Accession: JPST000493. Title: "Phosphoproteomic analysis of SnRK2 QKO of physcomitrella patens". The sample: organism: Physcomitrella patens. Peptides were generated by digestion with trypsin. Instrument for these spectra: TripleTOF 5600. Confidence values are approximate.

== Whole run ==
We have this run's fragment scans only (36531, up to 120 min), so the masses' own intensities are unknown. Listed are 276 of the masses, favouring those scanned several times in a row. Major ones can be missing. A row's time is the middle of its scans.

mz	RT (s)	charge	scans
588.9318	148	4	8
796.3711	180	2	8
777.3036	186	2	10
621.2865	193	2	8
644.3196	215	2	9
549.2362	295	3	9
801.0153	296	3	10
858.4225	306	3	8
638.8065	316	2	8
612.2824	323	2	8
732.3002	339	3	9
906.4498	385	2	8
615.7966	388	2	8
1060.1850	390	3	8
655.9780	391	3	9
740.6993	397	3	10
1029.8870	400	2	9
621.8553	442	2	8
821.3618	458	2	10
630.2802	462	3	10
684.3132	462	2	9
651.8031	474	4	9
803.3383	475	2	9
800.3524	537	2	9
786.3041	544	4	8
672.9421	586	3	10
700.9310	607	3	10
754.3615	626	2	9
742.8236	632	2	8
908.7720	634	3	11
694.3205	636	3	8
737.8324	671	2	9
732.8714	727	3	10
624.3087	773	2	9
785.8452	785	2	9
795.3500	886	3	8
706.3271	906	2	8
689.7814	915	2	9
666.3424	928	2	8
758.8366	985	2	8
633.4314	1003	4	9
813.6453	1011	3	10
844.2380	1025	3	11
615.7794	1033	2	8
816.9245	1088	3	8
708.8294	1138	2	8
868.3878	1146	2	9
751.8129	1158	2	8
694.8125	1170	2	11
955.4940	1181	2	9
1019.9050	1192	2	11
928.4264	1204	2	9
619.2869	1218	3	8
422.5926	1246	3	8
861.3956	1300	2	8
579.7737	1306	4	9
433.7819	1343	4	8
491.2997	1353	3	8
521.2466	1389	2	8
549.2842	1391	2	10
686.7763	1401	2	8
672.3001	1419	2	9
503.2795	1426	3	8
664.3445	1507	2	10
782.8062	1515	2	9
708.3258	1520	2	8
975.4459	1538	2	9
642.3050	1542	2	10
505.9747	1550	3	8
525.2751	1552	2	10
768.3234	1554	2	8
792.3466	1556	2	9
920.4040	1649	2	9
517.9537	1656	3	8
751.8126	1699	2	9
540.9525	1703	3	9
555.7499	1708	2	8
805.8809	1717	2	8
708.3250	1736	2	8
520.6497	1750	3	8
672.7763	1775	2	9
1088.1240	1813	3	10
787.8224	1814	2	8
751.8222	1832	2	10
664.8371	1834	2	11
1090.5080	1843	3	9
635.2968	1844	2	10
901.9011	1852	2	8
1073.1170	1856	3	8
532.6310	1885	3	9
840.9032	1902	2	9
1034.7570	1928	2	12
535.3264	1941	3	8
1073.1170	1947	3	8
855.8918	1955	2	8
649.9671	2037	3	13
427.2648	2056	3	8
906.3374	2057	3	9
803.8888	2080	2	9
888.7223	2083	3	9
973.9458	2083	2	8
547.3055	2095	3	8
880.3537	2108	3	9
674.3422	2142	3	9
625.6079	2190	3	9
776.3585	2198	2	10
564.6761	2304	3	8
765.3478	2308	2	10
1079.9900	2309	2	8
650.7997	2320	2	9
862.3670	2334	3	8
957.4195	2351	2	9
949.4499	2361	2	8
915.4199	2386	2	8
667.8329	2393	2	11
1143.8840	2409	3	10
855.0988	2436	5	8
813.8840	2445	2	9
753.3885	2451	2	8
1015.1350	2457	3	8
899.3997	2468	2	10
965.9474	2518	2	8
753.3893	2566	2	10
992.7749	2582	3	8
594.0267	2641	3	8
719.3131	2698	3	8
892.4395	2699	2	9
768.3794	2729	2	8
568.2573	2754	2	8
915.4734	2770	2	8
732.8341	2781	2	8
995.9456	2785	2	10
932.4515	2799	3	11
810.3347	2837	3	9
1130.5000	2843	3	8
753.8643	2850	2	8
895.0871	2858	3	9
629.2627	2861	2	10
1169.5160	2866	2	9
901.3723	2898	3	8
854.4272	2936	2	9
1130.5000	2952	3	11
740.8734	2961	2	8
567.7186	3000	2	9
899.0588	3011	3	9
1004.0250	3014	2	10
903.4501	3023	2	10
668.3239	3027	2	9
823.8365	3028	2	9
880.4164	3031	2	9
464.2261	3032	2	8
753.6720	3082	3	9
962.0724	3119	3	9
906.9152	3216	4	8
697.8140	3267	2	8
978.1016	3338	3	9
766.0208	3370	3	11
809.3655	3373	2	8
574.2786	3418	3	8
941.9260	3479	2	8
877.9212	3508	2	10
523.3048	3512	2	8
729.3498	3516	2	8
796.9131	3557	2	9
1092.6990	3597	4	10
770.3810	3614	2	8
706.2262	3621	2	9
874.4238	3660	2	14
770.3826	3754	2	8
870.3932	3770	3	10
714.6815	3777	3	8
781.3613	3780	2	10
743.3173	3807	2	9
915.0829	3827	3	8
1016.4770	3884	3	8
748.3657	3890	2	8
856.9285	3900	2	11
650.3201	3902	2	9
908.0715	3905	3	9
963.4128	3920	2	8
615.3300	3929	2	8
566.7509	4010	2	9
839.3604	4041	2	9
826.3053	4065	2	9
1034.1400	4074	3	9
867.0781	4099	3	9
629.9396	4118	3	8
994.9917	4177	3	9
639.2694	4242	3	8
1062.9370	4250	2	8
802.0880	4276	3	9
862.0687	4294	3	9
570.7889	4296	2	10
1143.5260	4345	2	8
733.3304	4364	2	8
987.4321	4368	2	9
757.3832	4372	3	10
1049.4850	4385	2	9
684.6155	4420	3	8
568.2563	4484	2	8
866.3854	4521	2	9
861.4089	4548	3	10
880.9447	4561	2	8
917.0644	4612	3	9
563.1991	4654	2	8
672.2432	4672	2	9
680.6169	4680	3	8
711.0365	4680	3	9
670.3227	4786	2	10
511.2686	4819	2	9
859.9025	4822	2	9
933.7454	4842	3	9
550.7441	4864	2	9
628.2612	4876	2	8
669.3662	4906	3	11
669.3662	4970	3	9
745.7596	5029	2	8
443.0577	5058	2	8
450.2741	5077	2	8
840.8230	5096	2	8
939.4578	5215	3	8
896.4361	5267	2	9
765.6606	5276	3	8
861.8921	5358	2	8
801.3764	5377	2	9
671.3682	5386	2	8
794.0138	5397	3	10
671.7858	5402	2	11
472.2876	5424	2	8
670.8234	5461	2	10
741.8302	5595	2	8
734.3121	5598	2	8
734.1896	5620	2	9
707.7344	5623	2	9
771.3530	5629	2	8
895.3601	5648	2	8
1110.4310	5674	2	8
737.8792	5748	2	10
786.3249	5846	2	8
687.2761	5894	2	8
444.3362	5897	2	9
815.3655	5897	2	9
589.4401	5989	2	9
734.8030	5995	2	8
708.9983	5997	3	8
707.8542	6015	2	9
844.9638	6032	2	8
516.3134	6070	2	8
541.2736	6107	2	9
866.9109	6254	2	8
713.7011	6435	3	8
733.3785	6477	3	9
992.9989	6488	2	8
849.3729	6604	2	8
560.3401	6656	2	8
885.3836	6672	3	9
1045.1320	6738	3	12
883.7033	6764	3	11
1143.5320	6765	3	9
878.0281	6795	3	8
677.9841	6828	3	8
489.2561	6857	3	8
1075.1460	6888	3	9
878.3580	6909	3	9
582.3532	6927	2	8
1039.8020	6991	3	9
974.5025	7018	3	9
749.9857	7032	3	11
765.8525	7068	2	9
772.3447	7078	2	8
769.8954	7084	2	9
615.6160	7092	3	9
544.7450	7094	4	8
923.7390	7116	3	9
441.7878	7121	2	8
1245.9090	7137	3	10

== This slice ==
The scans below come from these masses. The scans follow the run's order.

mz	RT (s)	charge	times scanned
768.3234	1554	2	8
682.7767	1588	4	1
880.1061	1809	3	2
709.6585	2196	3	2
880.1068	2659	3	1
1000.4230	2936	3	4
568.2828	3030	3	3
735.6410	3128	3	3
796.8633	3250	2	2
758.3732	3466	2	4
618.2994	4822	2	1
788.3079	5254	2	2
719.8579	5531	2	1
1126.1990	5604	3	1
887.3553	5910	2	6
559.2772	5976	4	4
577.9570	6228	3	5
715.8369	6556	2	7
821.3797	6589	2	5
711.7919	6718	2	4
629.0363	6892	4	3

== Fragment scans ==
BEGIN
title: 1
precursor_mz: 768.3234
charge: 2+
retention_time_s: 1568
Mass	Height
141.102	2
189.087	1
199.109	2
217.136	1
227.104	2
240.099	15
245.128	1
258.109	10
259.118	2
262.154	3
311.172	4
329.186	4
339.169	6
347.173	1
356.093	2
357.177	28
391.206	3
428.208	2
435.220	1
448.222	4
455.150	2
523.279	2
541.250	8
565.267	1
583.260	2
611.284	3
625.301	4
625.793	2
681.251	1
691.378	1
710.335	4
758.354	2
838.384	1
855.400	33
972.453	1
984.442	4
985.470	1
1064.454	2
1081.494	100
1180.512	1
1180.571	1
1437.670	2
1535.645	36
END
Top hit: STS(ph)VPEPFYGESR - strong
Annotation:
y2 262.154
y4 448.222
y5 611.284
y6 758.354
y7 855.400
y7^2 428.208
y8 984.442
y9 1081.494
y9^2 541.250
y10 1180.571
b2 189.087
b4 455.150
b6 681.251
y2-NH3 245.128
y7-NH3 838.384
y9-NH3 1064.454
y11-H3PO4^2 625.301
b3-H3PO4 258.109
b4-H3PO4 357.177
precursor 1535.645
int PE-CO 199.109
int PE 227.104

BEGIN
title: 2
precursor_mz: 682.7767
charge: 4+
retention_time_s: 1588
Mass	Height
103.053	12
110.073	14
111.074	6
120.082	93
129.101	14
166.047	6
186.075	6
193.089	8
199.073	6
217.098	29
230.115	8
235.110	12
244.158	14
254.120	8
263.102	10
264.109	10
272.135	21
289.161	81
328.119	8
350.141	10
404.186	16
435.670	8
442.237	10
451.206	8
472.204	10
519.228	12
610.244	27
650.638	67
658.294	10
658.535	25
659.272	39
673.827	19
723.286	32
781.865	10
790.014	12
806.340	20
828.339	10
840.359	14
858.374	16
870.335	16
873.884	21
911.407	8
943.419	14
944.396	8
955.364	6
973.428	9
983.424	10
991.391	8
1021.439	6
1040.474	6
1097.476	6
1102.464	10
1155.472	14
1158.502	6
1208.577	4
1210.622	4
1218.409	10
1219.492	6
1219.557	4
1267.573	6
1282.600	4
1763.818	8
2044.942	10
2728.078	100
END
Top hit: FDSS(ph)FRAPDDYKPDHFGM(ox)DDNR - weak; alternatively FDSSFRAPDDY(ph)KPDHFGM(ox)DDNR - very weak; alternatively FDS(ph)SFRAPDDYKPDHFGM(ox)DDNR - very weak
Annotation, taking the likeliest candidate:
y2 289.161
y3 404.186
y6 723.286
y7 870.335
y7^2 435.670
y10 1219.492
y10^2 610.244
b2 263.102
b3 350.141
y2-NH3 272.135
y6-CH4SO 659.272
y7-CH4SO 806.340
y10-CH4SO 1155.472
y18-H2O^2 1097.476
a2 235.110
precursor 2728.078
immonium H 110.073
immonium F 120.082

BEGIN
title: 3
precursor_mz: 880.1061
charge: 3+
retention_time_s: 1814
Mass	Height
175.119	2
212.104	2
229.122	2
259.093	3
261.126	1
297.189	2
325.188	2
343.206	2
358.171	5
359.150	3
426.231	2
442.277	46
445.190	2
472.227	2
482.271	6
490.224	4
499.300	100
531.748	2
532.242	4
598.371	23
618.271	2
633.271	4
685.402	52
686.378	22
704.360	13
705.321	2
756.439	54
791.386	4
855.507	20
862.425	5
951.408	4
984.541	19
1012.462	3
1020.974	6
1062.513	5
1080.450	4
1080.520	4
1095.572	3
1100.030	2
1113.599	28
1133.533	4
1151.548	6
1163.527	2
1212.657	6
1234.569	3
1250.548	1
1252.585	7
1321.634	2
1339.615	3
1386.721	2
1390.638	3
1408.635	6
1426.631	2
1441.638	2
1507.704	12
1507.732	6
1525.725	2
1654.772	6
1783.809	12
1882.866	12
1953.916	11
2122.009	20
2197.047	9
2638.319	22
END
Top hit: AGTIM(ox)TLSSWSTSSVEEVASVGPGIR - very strong
Annotation:
y1 175.119
y4 442.277
y5 499.300
y6 598.371
y7 685.402
y7^2 343.206
y8 756.439
y9 855.507
y10 984.541
y11 1113.599
y12 1212.657
y14 1386.721
b5 490.224
b7 704.360
b8 791.386
b11 1151.548
b12 1252.585
b13 1339.615
b14 1426.631
b15 1525.725
b16 1654.772
b17 1783.809
b18 1882.866
b19 1953.916
b22 2197.047
y5-NH3 482.271
y11-H2O 1095.572
b3-H2O 212.104
b4-H2O 325.188
b5-H2O 472.227
b11-H2O 1133.533
b12-H2O 1234.569
b13-H2O 1321.634
b14-H2O 1408.635
b15-H2O 1507.704
b21-H2O 2122.009
precursor 2638.319
int EE 259.093
int IM(ox) 261.126
int SVEE 445.190

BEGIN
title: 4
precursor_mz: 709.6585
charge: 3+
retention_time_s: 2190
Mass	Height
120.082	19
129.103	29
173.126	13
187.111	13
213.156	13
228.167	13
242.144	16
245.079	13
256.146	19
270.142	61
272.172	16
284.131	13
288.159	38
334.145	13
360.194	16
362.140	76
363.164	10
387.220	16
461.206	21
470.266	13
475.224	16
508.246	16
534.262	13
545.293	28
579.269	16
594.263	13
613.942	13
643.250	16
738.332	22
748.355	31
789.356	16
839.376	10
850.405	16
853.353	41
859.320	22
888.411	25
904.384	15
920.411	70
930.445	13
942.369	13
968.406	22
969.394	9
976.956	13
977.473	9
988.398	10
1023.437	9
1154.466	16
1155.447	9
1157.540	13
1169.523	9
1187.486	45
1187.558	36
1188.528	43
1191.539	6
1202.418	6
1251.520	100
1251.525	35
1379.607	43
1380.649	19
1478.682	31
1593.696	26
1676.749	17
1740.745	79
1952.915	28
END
Top hit: SSIVM(ox)DVKPWDDETDM(ox)VK - very strong
Annotation:
y4 508.246
y6 738.332
y7 853.353
y8 968.406
y9 1154.466
y10 1251.520
y11 1379.607
y12 1478.682
y13 1593.696
y14 1740.745
y15^2 920.411
y15^3 613.942
y16 1952.915
y16^2 976.956
b3 288.159
b4 387.220
b5 534.262
b7 748.355
y1-H2O 129.103
y5-CH4SO 545.293
y8-CH4SO 904.384
y14-CH4SO 1676.749
y15-CH4SO^2 888.411
b3-H2O 270.142
int IVM(ox) 360.194
int VM(ox)D 362.140
int VM(ox)DV 461.206
int IVM(ox)D 475.224

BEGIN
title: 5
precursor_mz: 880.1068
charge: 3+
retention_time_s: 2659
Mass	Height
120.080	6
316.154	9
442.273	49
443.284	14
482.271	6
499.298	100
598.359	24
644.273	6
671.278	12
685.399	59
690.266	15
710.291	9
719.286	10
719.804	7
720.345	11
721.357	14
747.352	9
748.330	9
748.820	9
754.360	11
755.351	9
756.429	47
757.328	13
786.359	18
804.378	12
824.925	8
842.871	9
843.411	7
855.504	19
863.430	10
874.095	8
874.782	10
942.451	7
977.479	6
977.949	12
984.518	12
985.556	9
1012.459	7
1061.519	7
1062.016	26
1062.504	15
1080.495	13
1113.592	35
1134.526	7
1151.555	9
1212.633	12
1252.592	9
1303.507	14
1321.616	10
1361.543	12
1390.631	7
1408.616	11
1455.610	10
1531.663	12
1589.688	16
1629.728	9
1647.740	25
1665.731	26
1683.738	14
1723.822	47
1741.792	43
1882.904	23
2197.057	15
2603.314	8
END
Same precursor as scan 3, but 14 min later. Recurring here: scan 3's b22, y4, y5, y6, y7, y8, y9 and y11.
Top hit: AGTIM(ox)TLSSWSTSSVEEVASVGPGIR - strong
Annotation:
y4 442.273
y5 499.298
y6 598.359
y7 685.399
y8 756.429
y9 855.504
y11 1113.592
b11 1151.555
b12 1252.592
b18 1882.904
b22 2197.057
y5-NH3 482.271
b13-H2O 1321.616
b14-H2O 1408.616
precursor-H2O^3 874.095

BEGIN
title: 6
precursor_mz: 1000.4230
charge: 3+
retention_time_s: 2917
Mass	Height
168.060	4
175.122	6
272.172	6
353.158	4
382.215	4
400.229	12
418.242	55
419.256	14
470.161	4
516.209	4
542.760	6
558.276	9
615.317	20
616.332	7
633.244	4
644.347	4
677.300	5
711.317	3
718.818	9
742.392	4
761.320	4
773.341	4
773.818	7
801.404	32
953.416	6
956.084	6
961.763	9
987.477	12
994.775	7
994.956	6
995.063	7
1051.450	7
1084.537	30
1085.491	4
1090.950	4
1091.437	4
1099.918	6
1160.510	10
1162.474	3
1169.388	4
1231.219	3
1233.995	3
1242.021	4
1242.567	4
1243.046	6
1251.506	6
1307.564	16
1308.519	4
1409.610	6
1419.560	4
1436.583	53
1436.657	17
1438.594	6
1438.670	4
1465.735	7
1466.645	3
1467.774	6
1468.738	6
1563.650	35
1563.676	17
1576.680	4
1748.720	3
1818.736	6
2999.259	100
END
Top hit: NTHPPEPEEEFEPNTS(ph)PGEWGGQTPR - strong
Annotation:
y1 175.122
y2 272.172
y6 615.317
y7 801.404
y9 987.477
y10 1084.537
y10^2 542.760
y11 1251.506
y14 1563.650
y20^2 1162.474
b3 353.158
b11 1307.564
b12 1436.583
b15 1748.720
b19^2 1099.918
y14-H2O^2 773.341
y14-NH3^2 773.818
b12-NH3 1419.560
b19-NH3^2 1091.437

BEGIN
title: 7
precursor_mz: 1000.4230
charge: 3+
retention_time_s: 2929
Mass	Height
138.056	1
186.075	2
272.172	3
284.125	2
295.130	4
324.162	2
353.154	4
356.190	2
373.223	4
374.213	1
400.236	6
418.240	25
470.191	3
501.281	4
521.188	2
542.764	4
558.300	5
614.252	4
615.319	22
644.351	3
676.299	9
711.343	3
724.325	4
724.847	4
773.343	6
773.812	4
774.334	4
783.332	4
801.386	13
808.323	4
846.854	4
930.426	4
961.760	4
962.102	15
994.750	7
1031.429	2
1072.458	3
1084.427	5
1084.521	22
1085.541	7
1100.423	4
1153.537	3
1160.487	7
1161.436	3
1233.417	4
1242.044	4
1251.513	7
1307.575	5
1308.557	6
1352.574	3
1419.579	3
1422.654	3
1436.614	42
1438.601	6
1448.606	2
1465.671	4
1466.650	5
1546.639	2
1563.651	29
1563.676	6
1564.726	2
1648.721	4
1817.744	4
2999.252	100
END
The same precursor as scan 6 and at about the same time. Recurring here: that scan's b12, y2, y6, y7, y10, y10^2, y11 and y14.
Top hit: NTHPPEPEEEFEPNTS(ph)PGEWGGQTPR - very strong
Annotation:
y2 272.172
y3 373.223
y4 501.281
y5 558.300
y6 615.319
y7 801.386
y8 930.426
y10 1084.521
y10^2 542.764
y11 1251.513
y12 1352.574
y14 1563.651
y15^2 846.854
b3 353.154
b6 676.299
b7 773.343
b9 1031.429
b10 1160.487
b11 1307.575
b12 1436.614
y3-NH3 356.190
y11-H3PO4 1153.537
y13-H2O 1448.606
y14-H3PO4 1465.671
y14-NH3 1546.639
y14-NH3^2 773.812
b12-NH3 1419.579
b16-H3PO4 1817.744
precursor-NH3^3 994.750
precursor 2999.252
int PGE 284.125

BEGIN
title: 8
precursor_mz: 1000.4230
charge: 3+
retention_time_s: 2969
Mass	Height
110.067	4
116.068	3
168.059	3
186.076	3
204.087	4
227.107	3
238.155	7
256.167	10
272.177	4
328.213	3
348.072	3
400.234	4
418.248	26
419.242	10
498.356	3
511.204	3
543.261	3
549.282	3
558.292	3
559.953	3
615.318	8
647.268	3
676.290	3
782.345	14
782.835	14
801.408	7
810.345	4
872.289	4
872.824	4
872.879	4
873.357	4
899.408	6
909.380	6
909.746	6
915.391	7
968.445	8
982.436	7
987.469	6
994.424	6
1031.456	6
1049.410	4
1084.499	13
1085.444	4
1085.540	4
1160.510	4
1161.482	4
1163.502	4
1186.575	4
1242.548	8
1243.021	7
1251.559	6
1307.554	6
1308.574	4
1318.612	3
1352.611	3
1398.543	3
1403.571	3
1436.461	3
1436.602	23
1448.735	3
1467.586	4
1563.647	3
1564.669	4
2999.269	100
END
The same precursor as scan 6. Recurring here: scan 6's b11, b12, y2, y6, y7, y9 and y14.
Top hit: NTHPPEPEEEFEPNTS(ph)PGEWGGQTPR - moderate; alternatively NTHPPEPEEEFEPNT(ph)SPGEWGGQTPR - very weak
Annotation, taking the likeliest candidate:
y2 272.177
y5 558.292
y6 615.318
y7 801.408
y9 987.469
y10 1084.499
y14 1563.647
y14^2 782.345
b9 1031.456
b11 1307.554
b12 1436.602
b16-H3PO4^2 909.380
precursor-H2O^3 994.424
precursor 2999.269

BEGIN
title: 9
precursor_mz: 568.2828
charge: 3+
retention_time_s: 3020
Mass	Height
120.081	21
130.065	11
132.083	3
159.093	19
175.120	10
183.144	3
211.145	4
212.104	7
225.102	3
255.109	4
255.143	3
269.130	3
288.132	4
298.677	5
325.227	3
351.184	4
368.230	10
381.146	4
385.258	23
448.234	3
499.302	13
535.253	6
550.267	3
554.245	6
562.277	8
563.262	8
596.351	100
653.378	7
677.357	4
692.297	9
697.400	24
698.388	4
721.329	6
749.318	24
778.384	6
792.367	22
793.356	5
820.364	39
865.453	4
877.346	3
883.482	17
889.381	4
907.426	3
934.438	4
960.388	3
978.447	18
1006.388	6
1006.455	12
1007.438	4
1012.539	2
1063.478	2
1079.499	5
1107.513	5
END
Top hit: DRSGFEGAWTPNPLR - very strong
Annotation:
y1 175.120
y3 385.258
y4 499.302
y5 596.351
y5^2 298.677
y6 697.400
y7 883.482
b5 563.262
b6 692.297
b7 749.318
b8 820.364
b9 1006.455
b10^2 554.245
y3-NH3 368.230
y7-H2O 865.453
b2-NH3 255.109
a7 721.329
a8 792.367
a9 978.447
precursor-H2O^3 562.277
int PL 211.145
int PN 212.104
int RSGF 448.234
immonium F 120.081
immonium W 159.093

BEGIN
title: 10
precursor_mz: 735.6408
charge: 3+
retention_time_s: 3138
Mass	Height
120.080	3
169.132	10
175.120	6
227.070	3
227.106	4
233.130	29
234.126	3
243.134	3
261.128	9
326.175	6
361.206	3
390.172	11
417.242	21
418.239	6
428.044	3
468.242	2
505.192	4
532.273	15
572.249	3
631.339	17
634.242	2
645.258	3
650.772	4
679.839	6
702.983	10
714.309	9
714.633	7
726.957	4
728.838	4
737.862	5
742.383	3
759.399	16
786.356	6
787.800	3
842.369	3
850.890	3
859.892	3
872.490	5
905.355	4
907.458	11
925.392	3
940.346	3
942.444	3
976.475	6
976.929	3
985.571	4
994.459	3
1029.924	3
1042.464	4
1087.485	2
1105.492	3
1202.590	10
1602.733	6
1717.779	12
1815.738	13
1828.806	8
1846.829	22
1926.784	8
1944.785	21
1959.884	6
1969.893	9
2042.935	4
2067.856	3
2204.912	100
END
Top hit: M(ox)LEDEDRPES(ph)FEVDLER - very strong
Annotation:
y1 175.120
y3 417.242
y4 532.273
y5 631.339
y7 907.458
y10^2 650.772
y11^2 728.838
y14 1815.738
y15 1944.785
b2 261.128
b3 390.172
b4 505.192
b5 634.242
b7 905.355
b12^2 787.800
y6-H2O 742.383
y8-H3PO4 976.475
y10-H3PO4 1202.590
y11-H3PO4^2 679.839
y13-H3PO4 1602.733
y14-H3PO4 1717.779
y15-H3PO4 1846.829
y15-H2O 1926.784
y16-H3PO4 1959.884
a2 233.130
precursor-H3PO4^3 702.983
precursor-CH4SO^3 714.309
precursor 2204.912
int LE 243.134
immonium F 120.080

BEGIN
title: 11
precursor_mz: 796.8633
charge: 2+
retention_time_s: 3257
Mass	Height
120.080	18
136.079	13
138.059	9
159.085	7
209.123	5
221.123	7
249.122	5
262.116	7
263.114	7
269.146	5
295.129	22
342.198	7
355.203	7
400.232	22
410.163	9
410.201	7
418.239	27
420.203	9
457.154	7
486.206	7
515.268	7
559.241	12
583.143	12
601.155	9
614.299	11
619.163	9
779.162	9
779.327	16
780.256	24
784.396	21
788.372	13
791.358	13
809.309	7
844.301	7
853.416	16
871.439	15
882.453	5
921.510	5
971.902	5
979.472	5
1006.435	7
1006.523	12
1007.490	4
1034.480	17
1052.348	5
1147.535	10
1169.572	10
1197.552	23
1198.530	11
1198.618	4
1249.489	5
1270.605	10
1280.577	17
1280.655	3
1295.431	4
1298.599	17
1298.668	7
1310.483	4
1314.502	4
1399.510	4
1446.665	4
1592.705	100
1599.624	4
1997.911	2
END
Top hit: ERVNDGISYYTFE - very strong
Annotation:
y2 295.129
y4 559.241
b7 784.396
b9 1034.480
b10 1197.552
b11 1298.599
y12-NH3 1446.665
b8-H2O 853.416
b11-H2O 1280.577
a11 1270.605
immonium F 120.080

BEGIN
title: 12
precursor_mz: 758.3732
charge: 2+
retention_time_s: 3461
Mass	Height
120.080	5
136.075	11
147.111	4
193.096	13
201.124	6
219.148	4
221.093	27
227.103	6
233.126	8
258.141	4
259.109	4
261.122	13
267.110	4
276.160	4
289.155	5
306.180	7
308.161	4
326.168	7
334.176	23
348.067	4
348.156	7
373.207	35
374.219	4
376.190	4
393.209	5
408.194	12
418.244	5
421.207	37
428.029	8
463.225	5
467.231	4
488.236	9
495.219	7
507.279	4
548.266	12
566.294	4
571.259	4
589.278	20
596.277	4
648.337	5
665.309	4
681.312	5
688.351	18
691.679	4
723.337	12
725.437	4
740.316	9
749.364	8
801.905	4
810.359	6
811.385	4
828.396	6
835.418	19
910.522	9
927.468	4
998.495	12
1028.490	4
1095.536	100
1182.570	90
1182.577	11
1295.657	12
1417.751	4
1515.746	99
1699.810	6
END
Top hit: GYISPYFVTDPEK - very strong
Annotation:
y1 147.111
y2 276.160
y3 373.207
y4 488.236
y5 589.278
y6 688.351
y7 835.418
y8 998.495
y9 1095.536
y9^2 548.266
y10 1182.570
y11 1295.657
y11^2 648.337
b2 221.093
b3 334.176
b4 421.207
b6 681.312
b7 828.396
b8 927.468
b9 1028.490
y2-H2O 258.141
a2 193.096
a3 306.180
precursor-H2O^2 749.364
precursor 1515.746
int IS 201.124
int PE 227.103
int PY 261.122
int SPY 348.156
int PYF 408.194
int PYFVTD 723.337
immonium F 120.080
immonium Y 136.075

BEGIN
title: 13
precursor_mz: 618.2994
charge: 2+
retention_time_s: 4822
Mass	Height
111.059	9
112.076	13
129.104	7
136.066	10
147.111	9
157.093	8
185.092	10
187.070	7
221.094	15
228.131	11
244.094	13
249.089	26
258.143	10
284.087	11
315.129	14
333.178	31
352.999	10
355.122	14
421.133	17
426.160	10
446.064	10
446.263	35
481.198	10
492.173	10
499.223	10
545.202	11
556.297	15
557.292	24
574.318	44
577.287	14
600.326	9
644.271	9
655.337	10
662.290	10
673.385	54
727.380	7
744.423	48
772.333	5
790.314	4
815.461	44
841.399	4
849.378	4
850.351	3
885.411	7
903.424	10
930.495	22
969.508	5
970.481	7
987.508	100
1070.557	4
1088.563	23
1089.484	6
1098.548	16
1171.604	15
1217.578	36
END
Top hit: no confident match

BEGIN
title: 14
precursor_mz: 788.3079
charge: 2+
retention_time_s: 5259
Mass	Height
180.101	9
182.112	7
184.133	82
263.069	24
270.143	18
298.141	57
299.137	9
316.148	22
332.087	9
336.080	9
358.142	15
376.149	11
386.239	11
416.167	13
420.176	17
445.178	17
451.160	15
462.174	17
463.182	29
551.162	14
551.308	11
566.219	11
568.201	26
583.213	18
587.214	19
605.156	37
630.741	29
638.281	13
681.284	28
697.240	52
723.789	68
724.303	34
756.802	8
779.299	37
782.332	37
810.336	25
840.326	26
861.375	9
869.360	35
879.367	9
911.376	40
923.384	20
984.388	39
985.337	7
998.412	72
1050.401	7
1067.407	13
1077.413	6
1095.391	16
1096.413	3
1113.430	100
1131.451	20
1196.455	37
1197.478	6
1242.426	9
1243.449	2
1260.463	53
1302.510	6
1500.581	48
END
Top hit: DSIM(ox)DSTINC(gsh)R - strong
Annotation:
y3 697.240
y4 810.336
y5 911.376
y6 998.412
y7 1113.430
y8 1260.463
y8^2 630.741
b3 316.148
b4 463.182
b8 879.367
y7-NH3 1096.413
y8-NH3 1243.449
b3-H2O 298.141
b4-H2O 445.178
b8-H2O 861.375
precursor-H2O^2 779.299

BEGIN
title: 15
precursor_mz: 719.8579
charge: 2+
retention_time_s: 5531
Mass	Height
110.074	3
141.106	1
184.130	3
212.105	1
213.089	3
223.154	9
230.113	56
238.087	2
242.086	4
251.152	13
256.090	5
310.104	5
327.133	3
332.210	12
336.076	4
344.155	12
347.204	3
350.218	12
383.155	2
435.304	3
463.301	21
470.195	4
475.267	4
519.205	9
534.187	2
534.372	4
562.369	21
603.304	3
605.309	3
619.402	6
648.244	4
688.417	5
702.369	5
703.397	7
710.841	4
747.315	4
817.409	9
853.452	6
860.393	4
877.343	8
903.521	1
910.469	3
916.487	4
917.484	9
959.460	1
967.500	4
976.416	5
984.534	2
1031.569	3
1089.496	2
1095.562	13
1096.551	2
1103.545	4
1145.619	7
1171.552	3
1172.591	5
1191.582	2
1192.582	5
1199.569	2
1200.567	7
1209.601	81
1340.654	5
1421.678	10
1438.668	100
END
Top hit: HIVIVGSM(ox)GGQNPN - weak; alternatively HIVLVGSM(ox)GGQNPN - weak
Annotation, taking the likeliest candidate:
y2 230.113
y3 344.155
y9 877.343
y10 976.416
y11 1089.496
b2 251.152
b3 350.218
b4 463.301
b5 562.369
b8 853.452
b10 967.500
b11 1095.562
b12 1209.601
b12^2 605.309
y2-H2O 212.105
y2-NH3 213.089
y3-NH3 327.133
b3-H2O 332.210
b7-H2O 688.417
b12-H2O 1191.582
b12-NH3 1192.582
a2 223.154
a4 435.304
a5 534.372

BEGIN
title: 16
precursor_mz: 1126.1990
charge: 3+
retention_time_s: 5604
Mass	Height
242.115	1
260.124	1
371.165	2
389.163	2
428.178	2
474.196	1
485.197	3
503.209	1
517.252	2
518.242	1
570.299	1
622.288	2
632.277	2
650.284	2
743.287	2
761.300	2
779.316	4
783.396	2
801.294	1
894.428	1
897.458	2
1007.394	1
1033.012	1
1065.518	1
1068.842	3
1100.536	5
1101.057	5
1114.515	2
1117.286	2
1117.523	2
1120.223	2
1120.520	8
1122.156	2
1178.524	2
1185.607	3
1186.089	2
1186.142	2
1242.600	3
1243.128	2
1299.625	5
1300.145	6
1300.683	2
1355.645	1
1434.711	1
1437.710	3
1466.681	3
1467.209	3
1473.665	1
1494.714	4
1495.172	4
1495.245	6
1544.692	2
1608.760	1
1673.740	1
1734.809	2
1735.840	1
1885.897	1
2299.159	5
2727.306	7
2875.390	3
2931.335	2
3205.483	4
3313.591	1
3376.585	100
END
Top hit: TASEGGFENNAVATAAVLEANSM(ox)EVNGRPYYK - strong
Annotation:
y4 570.299
y7 897.458
y12 1473.665
y13 1544.692
y14 1673.740
y16 1885.897
y20^2 1100.536
y21 2299.159
y22^2 1185.607
y23^2 1242.600
y24^2 1299.625
y25 2727.306
y26^2 1437.710
y28^2 1494.714
b3 260.124
b4 389.163
b6 503.209
b7 650.284
b8 779.316
b10 1007.394
y25-NH3^2 1355.645
b3-H2O 242.115
b5-H2O 428.178
b6-H2O 485.197
b7-H2O 632.277
b8-H2O 761.300
precursor-NH3^3 1120.520
precursor 3376.585

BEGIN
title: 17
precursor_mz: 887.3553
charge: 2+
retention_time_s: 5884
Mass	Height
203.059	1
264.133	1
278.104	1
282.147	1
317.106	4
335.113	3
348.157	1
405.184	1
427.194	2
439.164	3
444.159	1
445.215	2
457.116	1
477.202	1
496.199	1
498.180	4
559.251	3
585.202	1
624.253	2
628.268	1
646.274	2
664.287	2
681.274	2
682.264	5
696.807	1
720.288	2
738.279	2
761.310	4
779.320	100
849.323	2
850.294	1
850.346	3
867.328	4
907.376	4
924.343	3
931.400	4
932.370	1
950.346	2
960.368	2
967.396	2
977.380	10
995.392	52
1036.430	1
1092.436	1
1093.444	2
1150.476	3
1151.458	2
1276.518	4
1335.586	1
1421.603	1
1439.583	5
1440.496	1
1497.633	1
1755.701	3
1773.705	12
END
Top hit: M(ox)YQGGAGGEGAPPSYGGSD - very strong
Annotation:
y4 335.113
y5 498.180
y7 682.264
y8 779.320
y9 850.346
y10 907.376
y11 1036.430
y12 1093.444
y13 1150.476
b3 439.164
b6 624.253
b7 681.274
b8 738.279
b9 867.328
b10 924.343
b11 995.392
b12 1092.436
b14 1276.518
b15 1439.583
y4-H2O 317.106
y8-H2O 761.310
b8-H2O 720.288
b9-H2O 849.323
b9-NH3 850.294
b11-H2O 977.380
b15-H2O 1421.603
a11 967.396
precursor 1773.705
int PPS-H2O 264.133
int PPS 282.147
int PPSYGG 559.251

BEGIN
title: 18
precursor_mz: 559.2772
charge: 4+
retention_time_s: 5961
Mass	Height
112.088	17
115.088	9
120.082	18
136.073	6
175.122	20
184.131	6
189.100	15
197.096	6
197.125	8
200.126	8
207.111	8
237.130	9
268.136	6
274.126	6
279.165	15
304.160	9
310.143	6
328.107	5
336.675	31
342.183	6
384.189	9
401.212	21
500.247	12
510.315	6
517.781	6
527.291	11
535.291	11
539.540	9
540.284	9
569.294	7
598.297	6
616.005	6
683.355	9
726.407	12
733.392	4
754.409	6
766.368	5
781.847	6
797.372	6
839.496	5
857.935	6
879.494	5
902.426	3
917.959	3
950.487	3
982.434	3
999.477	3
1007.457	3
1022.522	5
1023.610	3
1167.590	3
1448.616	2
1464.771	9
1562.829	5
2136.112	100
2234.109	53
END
Top hit: S(ph)FGQRPVIGGRPTEDRPER - strong
Annotation:
y1 175.122
y2 304.160
y3 401.212
y4^2 279.165
y5^2 336.675
y7 902.426
y8 999.477
y8^2 500.247
y3-NH3 384.189
y4-NH3 540.284
y9-H2O^2 569.294
y10-NH3^2 598.297
y12-NH3^2 683.355
b7-H3PO4 754.409
b14-H3PO4 1464.771
immonium R-NH3 112.088
immonium F 120.082

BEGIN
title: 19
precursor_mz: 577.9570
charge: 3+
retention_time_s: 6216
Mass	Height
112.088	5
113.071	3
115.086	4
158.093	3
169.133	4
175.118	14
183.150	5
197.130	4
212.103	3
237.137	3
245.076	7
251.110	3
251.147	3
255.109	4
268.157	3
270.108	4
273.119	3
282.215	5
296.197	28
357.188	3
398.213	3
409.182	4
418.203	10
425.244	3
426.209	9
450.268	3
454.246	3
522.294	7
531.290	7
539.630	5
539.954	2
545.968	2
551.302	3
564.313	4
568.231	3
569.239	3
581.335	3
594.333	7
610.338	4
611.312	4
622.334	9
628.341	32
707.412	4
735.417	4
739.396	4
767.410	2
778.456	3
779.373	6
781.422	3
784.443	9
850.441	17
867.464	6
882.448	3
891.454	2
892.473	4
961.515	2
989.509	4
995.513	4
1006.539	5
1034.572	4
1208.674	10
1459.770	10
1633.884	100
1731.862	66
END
Top hit: S(ph)AERPVLDRPIGADR - very strong
Annotation:
y1 175.118
y4 418.203
y5 531.290
y6 628.341
y7 784.443
y11 1208.674
b14^2 779.373
y1-NH3 158.093
y2-NH3 273.119
y6-H2O 610.338
y6-NH3 611.312
y7-NH3 767.410
y8-NH3 882.448
b3-H3PO4 270.108
b4-H3PO4 426.209
b6-H3PO4 622.334
b7-H3PO4 735.417
b8-H3PO4 850.441
b9-H3PO4 1006.539
b14-H3PO4 1459.770
precursor 1731.862
int AER 357.188
immonium R-NH3 112.088

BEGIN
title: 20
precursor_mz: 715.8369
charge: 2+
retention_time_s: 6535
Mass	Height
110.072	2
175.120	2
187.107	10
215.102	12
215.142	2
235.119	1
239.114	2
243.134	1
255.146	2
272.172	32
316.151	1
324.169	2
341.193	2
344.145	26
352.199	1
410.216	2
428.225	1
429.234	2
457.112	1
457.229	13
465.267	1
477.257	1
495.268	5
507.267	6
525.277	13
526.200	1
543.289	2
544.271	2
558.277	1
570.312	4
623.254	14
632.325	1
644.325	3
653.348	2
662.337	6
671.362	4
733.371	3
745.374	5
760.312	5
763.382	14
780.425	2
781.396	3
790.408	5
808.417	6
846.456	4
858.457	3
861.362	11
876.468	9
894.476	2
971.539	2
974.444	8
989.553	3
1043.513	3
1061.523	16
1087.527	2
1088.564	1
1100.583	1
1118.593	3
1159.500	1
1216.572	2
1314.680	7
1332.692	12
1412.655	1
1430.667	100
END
Top hit: DVEIITHPSS(ph)PR - strong
Annotation:
y1 175.120
y2 272.172
y4 526.200
y5 623.254
y6 760.312
y7 861.362
y8 974.444
y9 1087.527
y9^2 544.271
y10 1216.572
b2 215.102
b3 344.145
b4 457.229
b5 570.312
b6 671.362
b7 808.417
b10 1159.500
y2-NH3 255.146
y3-H3PO4 341.193
y4-H3PO4 428.225
y5-H3PO4 525.277
y6-H3PO4 662.337
y7-H3PO4 763.382
y8-H3PO4 876.468
y9-H3PO4 989.553
y10-H3PO4 1118.593
b6-H2O 653.348
b7-H2O 790.408
b10-H3PO4 1061.523
a2 187.107
a3 316.151
a4 429.234
a7 780.425
precursor 1430.667
int HP 235.119
int TH 239.114
int EI 243.134
int ITH 352.199
immonium H 110.072

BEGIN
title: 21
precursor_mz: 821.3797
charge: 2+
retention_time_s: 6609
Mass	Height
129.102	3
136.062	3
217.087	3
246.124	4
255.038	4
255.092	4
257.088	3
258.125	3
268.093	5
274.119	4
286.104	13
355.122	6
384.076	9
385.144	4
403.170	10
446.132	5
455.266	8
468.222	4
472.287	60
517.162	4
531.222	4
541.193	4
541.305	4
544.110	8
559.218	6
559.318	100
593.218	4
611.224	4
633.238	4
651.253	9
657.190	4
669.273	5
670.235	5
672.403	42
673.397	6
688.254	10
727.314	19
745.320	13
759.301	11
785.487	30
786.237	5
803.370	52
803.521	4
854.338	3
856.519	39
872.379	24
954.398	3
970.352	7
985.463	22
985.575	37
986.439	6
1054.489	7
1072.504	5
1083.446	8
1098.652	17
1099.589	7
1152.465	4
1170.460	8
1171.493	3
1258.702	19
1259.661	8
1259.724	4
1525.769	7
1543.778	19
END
Top hit: S(ph)SEC(cam)LEALLSPSIR - moderate; alternatively SS(ph)EC(cam)LEALLSPSIR - very weak
Annotation, taking the likeliest candidate:
y4 472.287
y5 559.318
y6 672.403
y7 785.487
y8 856.519
y9 985.575
y10 1098.652
y11 1258.702
b2 255.038
b3 384.076
b4 544.110
b5 657.190
b6 786.237
b8 970.352
b9 1083.446
b10 1170.460
y4-NH3 455.266
y5-H2O 541.305
b3-H3PO4 286.104
b4-H3PO4 446.132
b5-H3PO4 559.218
b6-H3PO4 688.254
b7-H3PO4 759.301
b8-H3PO4 872.379
b9-H3PO4 985.463
b10-H3PO4 1072.504
b10-H2O 1152.465
int C(cam)L 274.119

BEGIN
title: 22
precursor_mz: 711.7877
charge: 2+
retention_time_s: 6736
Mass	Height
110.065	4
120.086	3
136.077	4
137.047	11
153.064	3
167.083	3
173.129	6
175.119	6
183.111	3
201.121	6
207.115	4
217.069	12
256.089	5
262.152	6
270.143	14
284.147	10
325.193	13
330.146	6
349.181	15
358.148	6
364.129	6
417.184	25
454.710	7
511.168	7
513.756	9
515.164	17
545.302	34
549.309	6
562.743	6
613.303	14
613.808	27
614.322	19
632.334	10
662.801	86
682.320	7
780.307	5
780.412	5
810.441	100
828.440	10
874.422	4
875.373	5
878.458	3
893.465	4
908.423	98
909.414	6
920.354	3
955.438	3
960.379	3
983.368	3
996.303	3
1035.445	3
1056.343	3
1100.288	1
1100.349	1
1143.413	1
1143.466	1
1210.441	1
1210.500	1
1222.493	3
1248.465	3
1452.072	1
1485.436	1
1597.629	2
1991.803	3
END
Top hit: SIS(ph)M(ox)PVS(ph)PVSSR - very strong
Annotation:
y1 175.119
y2 262.152
y3 349.181
y5 545.302
y8 908.423
y8^2 454.710
b2 201.121
b4 515.164
b11 1248.465
y6-H3PO4 614.322
y8-H3PO4 810.441
y10-H3PO4^2 562.743
b2-H2O 183.111
b3-H3PO4 270.143
b4-H3PO4 417.184
b6-H3PO4 613.303
b7-H3PO4 780.307
b10-H2O 1143.413
a2 173.129
precursor-H3PO4^2 662.801
int PVS(ph) 364.129

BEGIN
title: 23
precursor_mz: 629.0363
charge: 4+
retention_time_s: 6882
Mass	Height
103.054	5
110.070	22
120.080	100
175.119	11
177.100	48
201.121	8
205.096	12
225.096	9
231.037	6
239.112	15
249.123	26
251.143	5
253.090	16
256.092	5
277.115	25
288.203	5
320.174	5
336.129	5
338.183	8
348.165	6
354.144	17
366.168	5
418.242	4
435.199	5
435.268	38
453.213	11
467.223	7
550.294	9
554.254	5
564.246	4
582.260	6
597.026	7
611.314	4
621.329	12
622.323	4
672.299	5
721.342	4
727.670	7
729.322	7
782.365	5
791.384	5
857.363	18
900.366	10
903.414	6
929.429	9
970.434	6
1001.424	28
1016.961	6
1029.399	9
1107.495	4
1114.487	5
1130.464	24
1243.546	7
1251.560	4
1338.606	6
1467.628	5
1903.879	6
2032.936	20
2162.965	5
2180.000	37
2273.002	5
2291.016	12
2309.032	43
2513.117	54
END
Top hit: GFFEVTHDISHLTC(gsh)ADFLR - strong
Annotation:
y1 175.119
y2 288.203
y3 435.268
y4 550.294
y5 621.329
y6 1029.399
y7 1130.464
y8 1243.546
y10 1467.628
y15 2032.936
y15^2 1016.961
y17 2309.032
b2 205.096
y3-NH3 418.242
y11-NH3^2 782.365
y17-H2O 2291.016
a2 177.100
precursor 2513.117
int VT 201.121
int SH 225.096
int TH 239.112
int FE-CO 249.123
int HD 253.090
int FE 277.115
int VTH 338.183
int EVTH 467.223
immonium H 110.070
immonium F 120.080

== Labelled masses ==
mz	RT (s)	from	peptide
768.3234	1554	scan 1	STS(ph)VPEPFYGESR
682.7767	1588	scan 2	FDSS(ph)FRAPDDYKPDHFGM(ox)DDNR (site uncertain)
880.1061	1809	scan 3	AGTIM(ox)TLSSWSTSSVEEVASVGPGIR
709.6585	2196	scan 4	SSIVM(ox)DVKPWDDETDM(ox)VK
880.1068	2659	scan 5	AGTIM(ox)TLSSWSTSSVEEVASVGPGIR
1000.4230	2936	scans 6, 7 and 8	NTHPPEPEEEFEPNTS(ph)PGEWGGQTPR
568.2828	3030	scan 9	DRSGFEGAWTPNPLR
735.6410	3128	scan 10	M(ox)LEDEDRPES(ph)FEVDLER
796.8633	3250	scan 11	ERVNDGISYYTFE
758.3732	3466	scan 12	GYISPYFVTDPEK
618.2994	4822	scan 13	not assigned
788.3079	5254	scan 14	DSIM(ox)DSTINC(gsh)R
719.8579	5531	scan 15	HIVIVGSM(ox)GGQNPN (I or L uncertain)
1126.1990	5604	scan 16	TASEGGFENNAVATAAVLEANSM(ox)EVNGRPYYK
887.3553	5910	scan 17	M(ox)YQGGAGGEGAPPSYGGSD
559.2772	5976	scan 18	S(ph)FGQRPVIGGRPTEDRPER
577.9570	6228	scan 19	S(ph)AERPVLDRPIGADR
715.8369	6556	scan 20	DVEIITHPSS(ph)PR
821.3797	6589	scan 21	S(ph)SEC(cam)LEALLSPSIR (site uncertain)
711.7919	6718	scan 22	SIS(ph)M(ox)PVS(ph)PVSSR
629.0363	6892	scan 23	GFFEVTHDISHLTC(gsh)ADFLR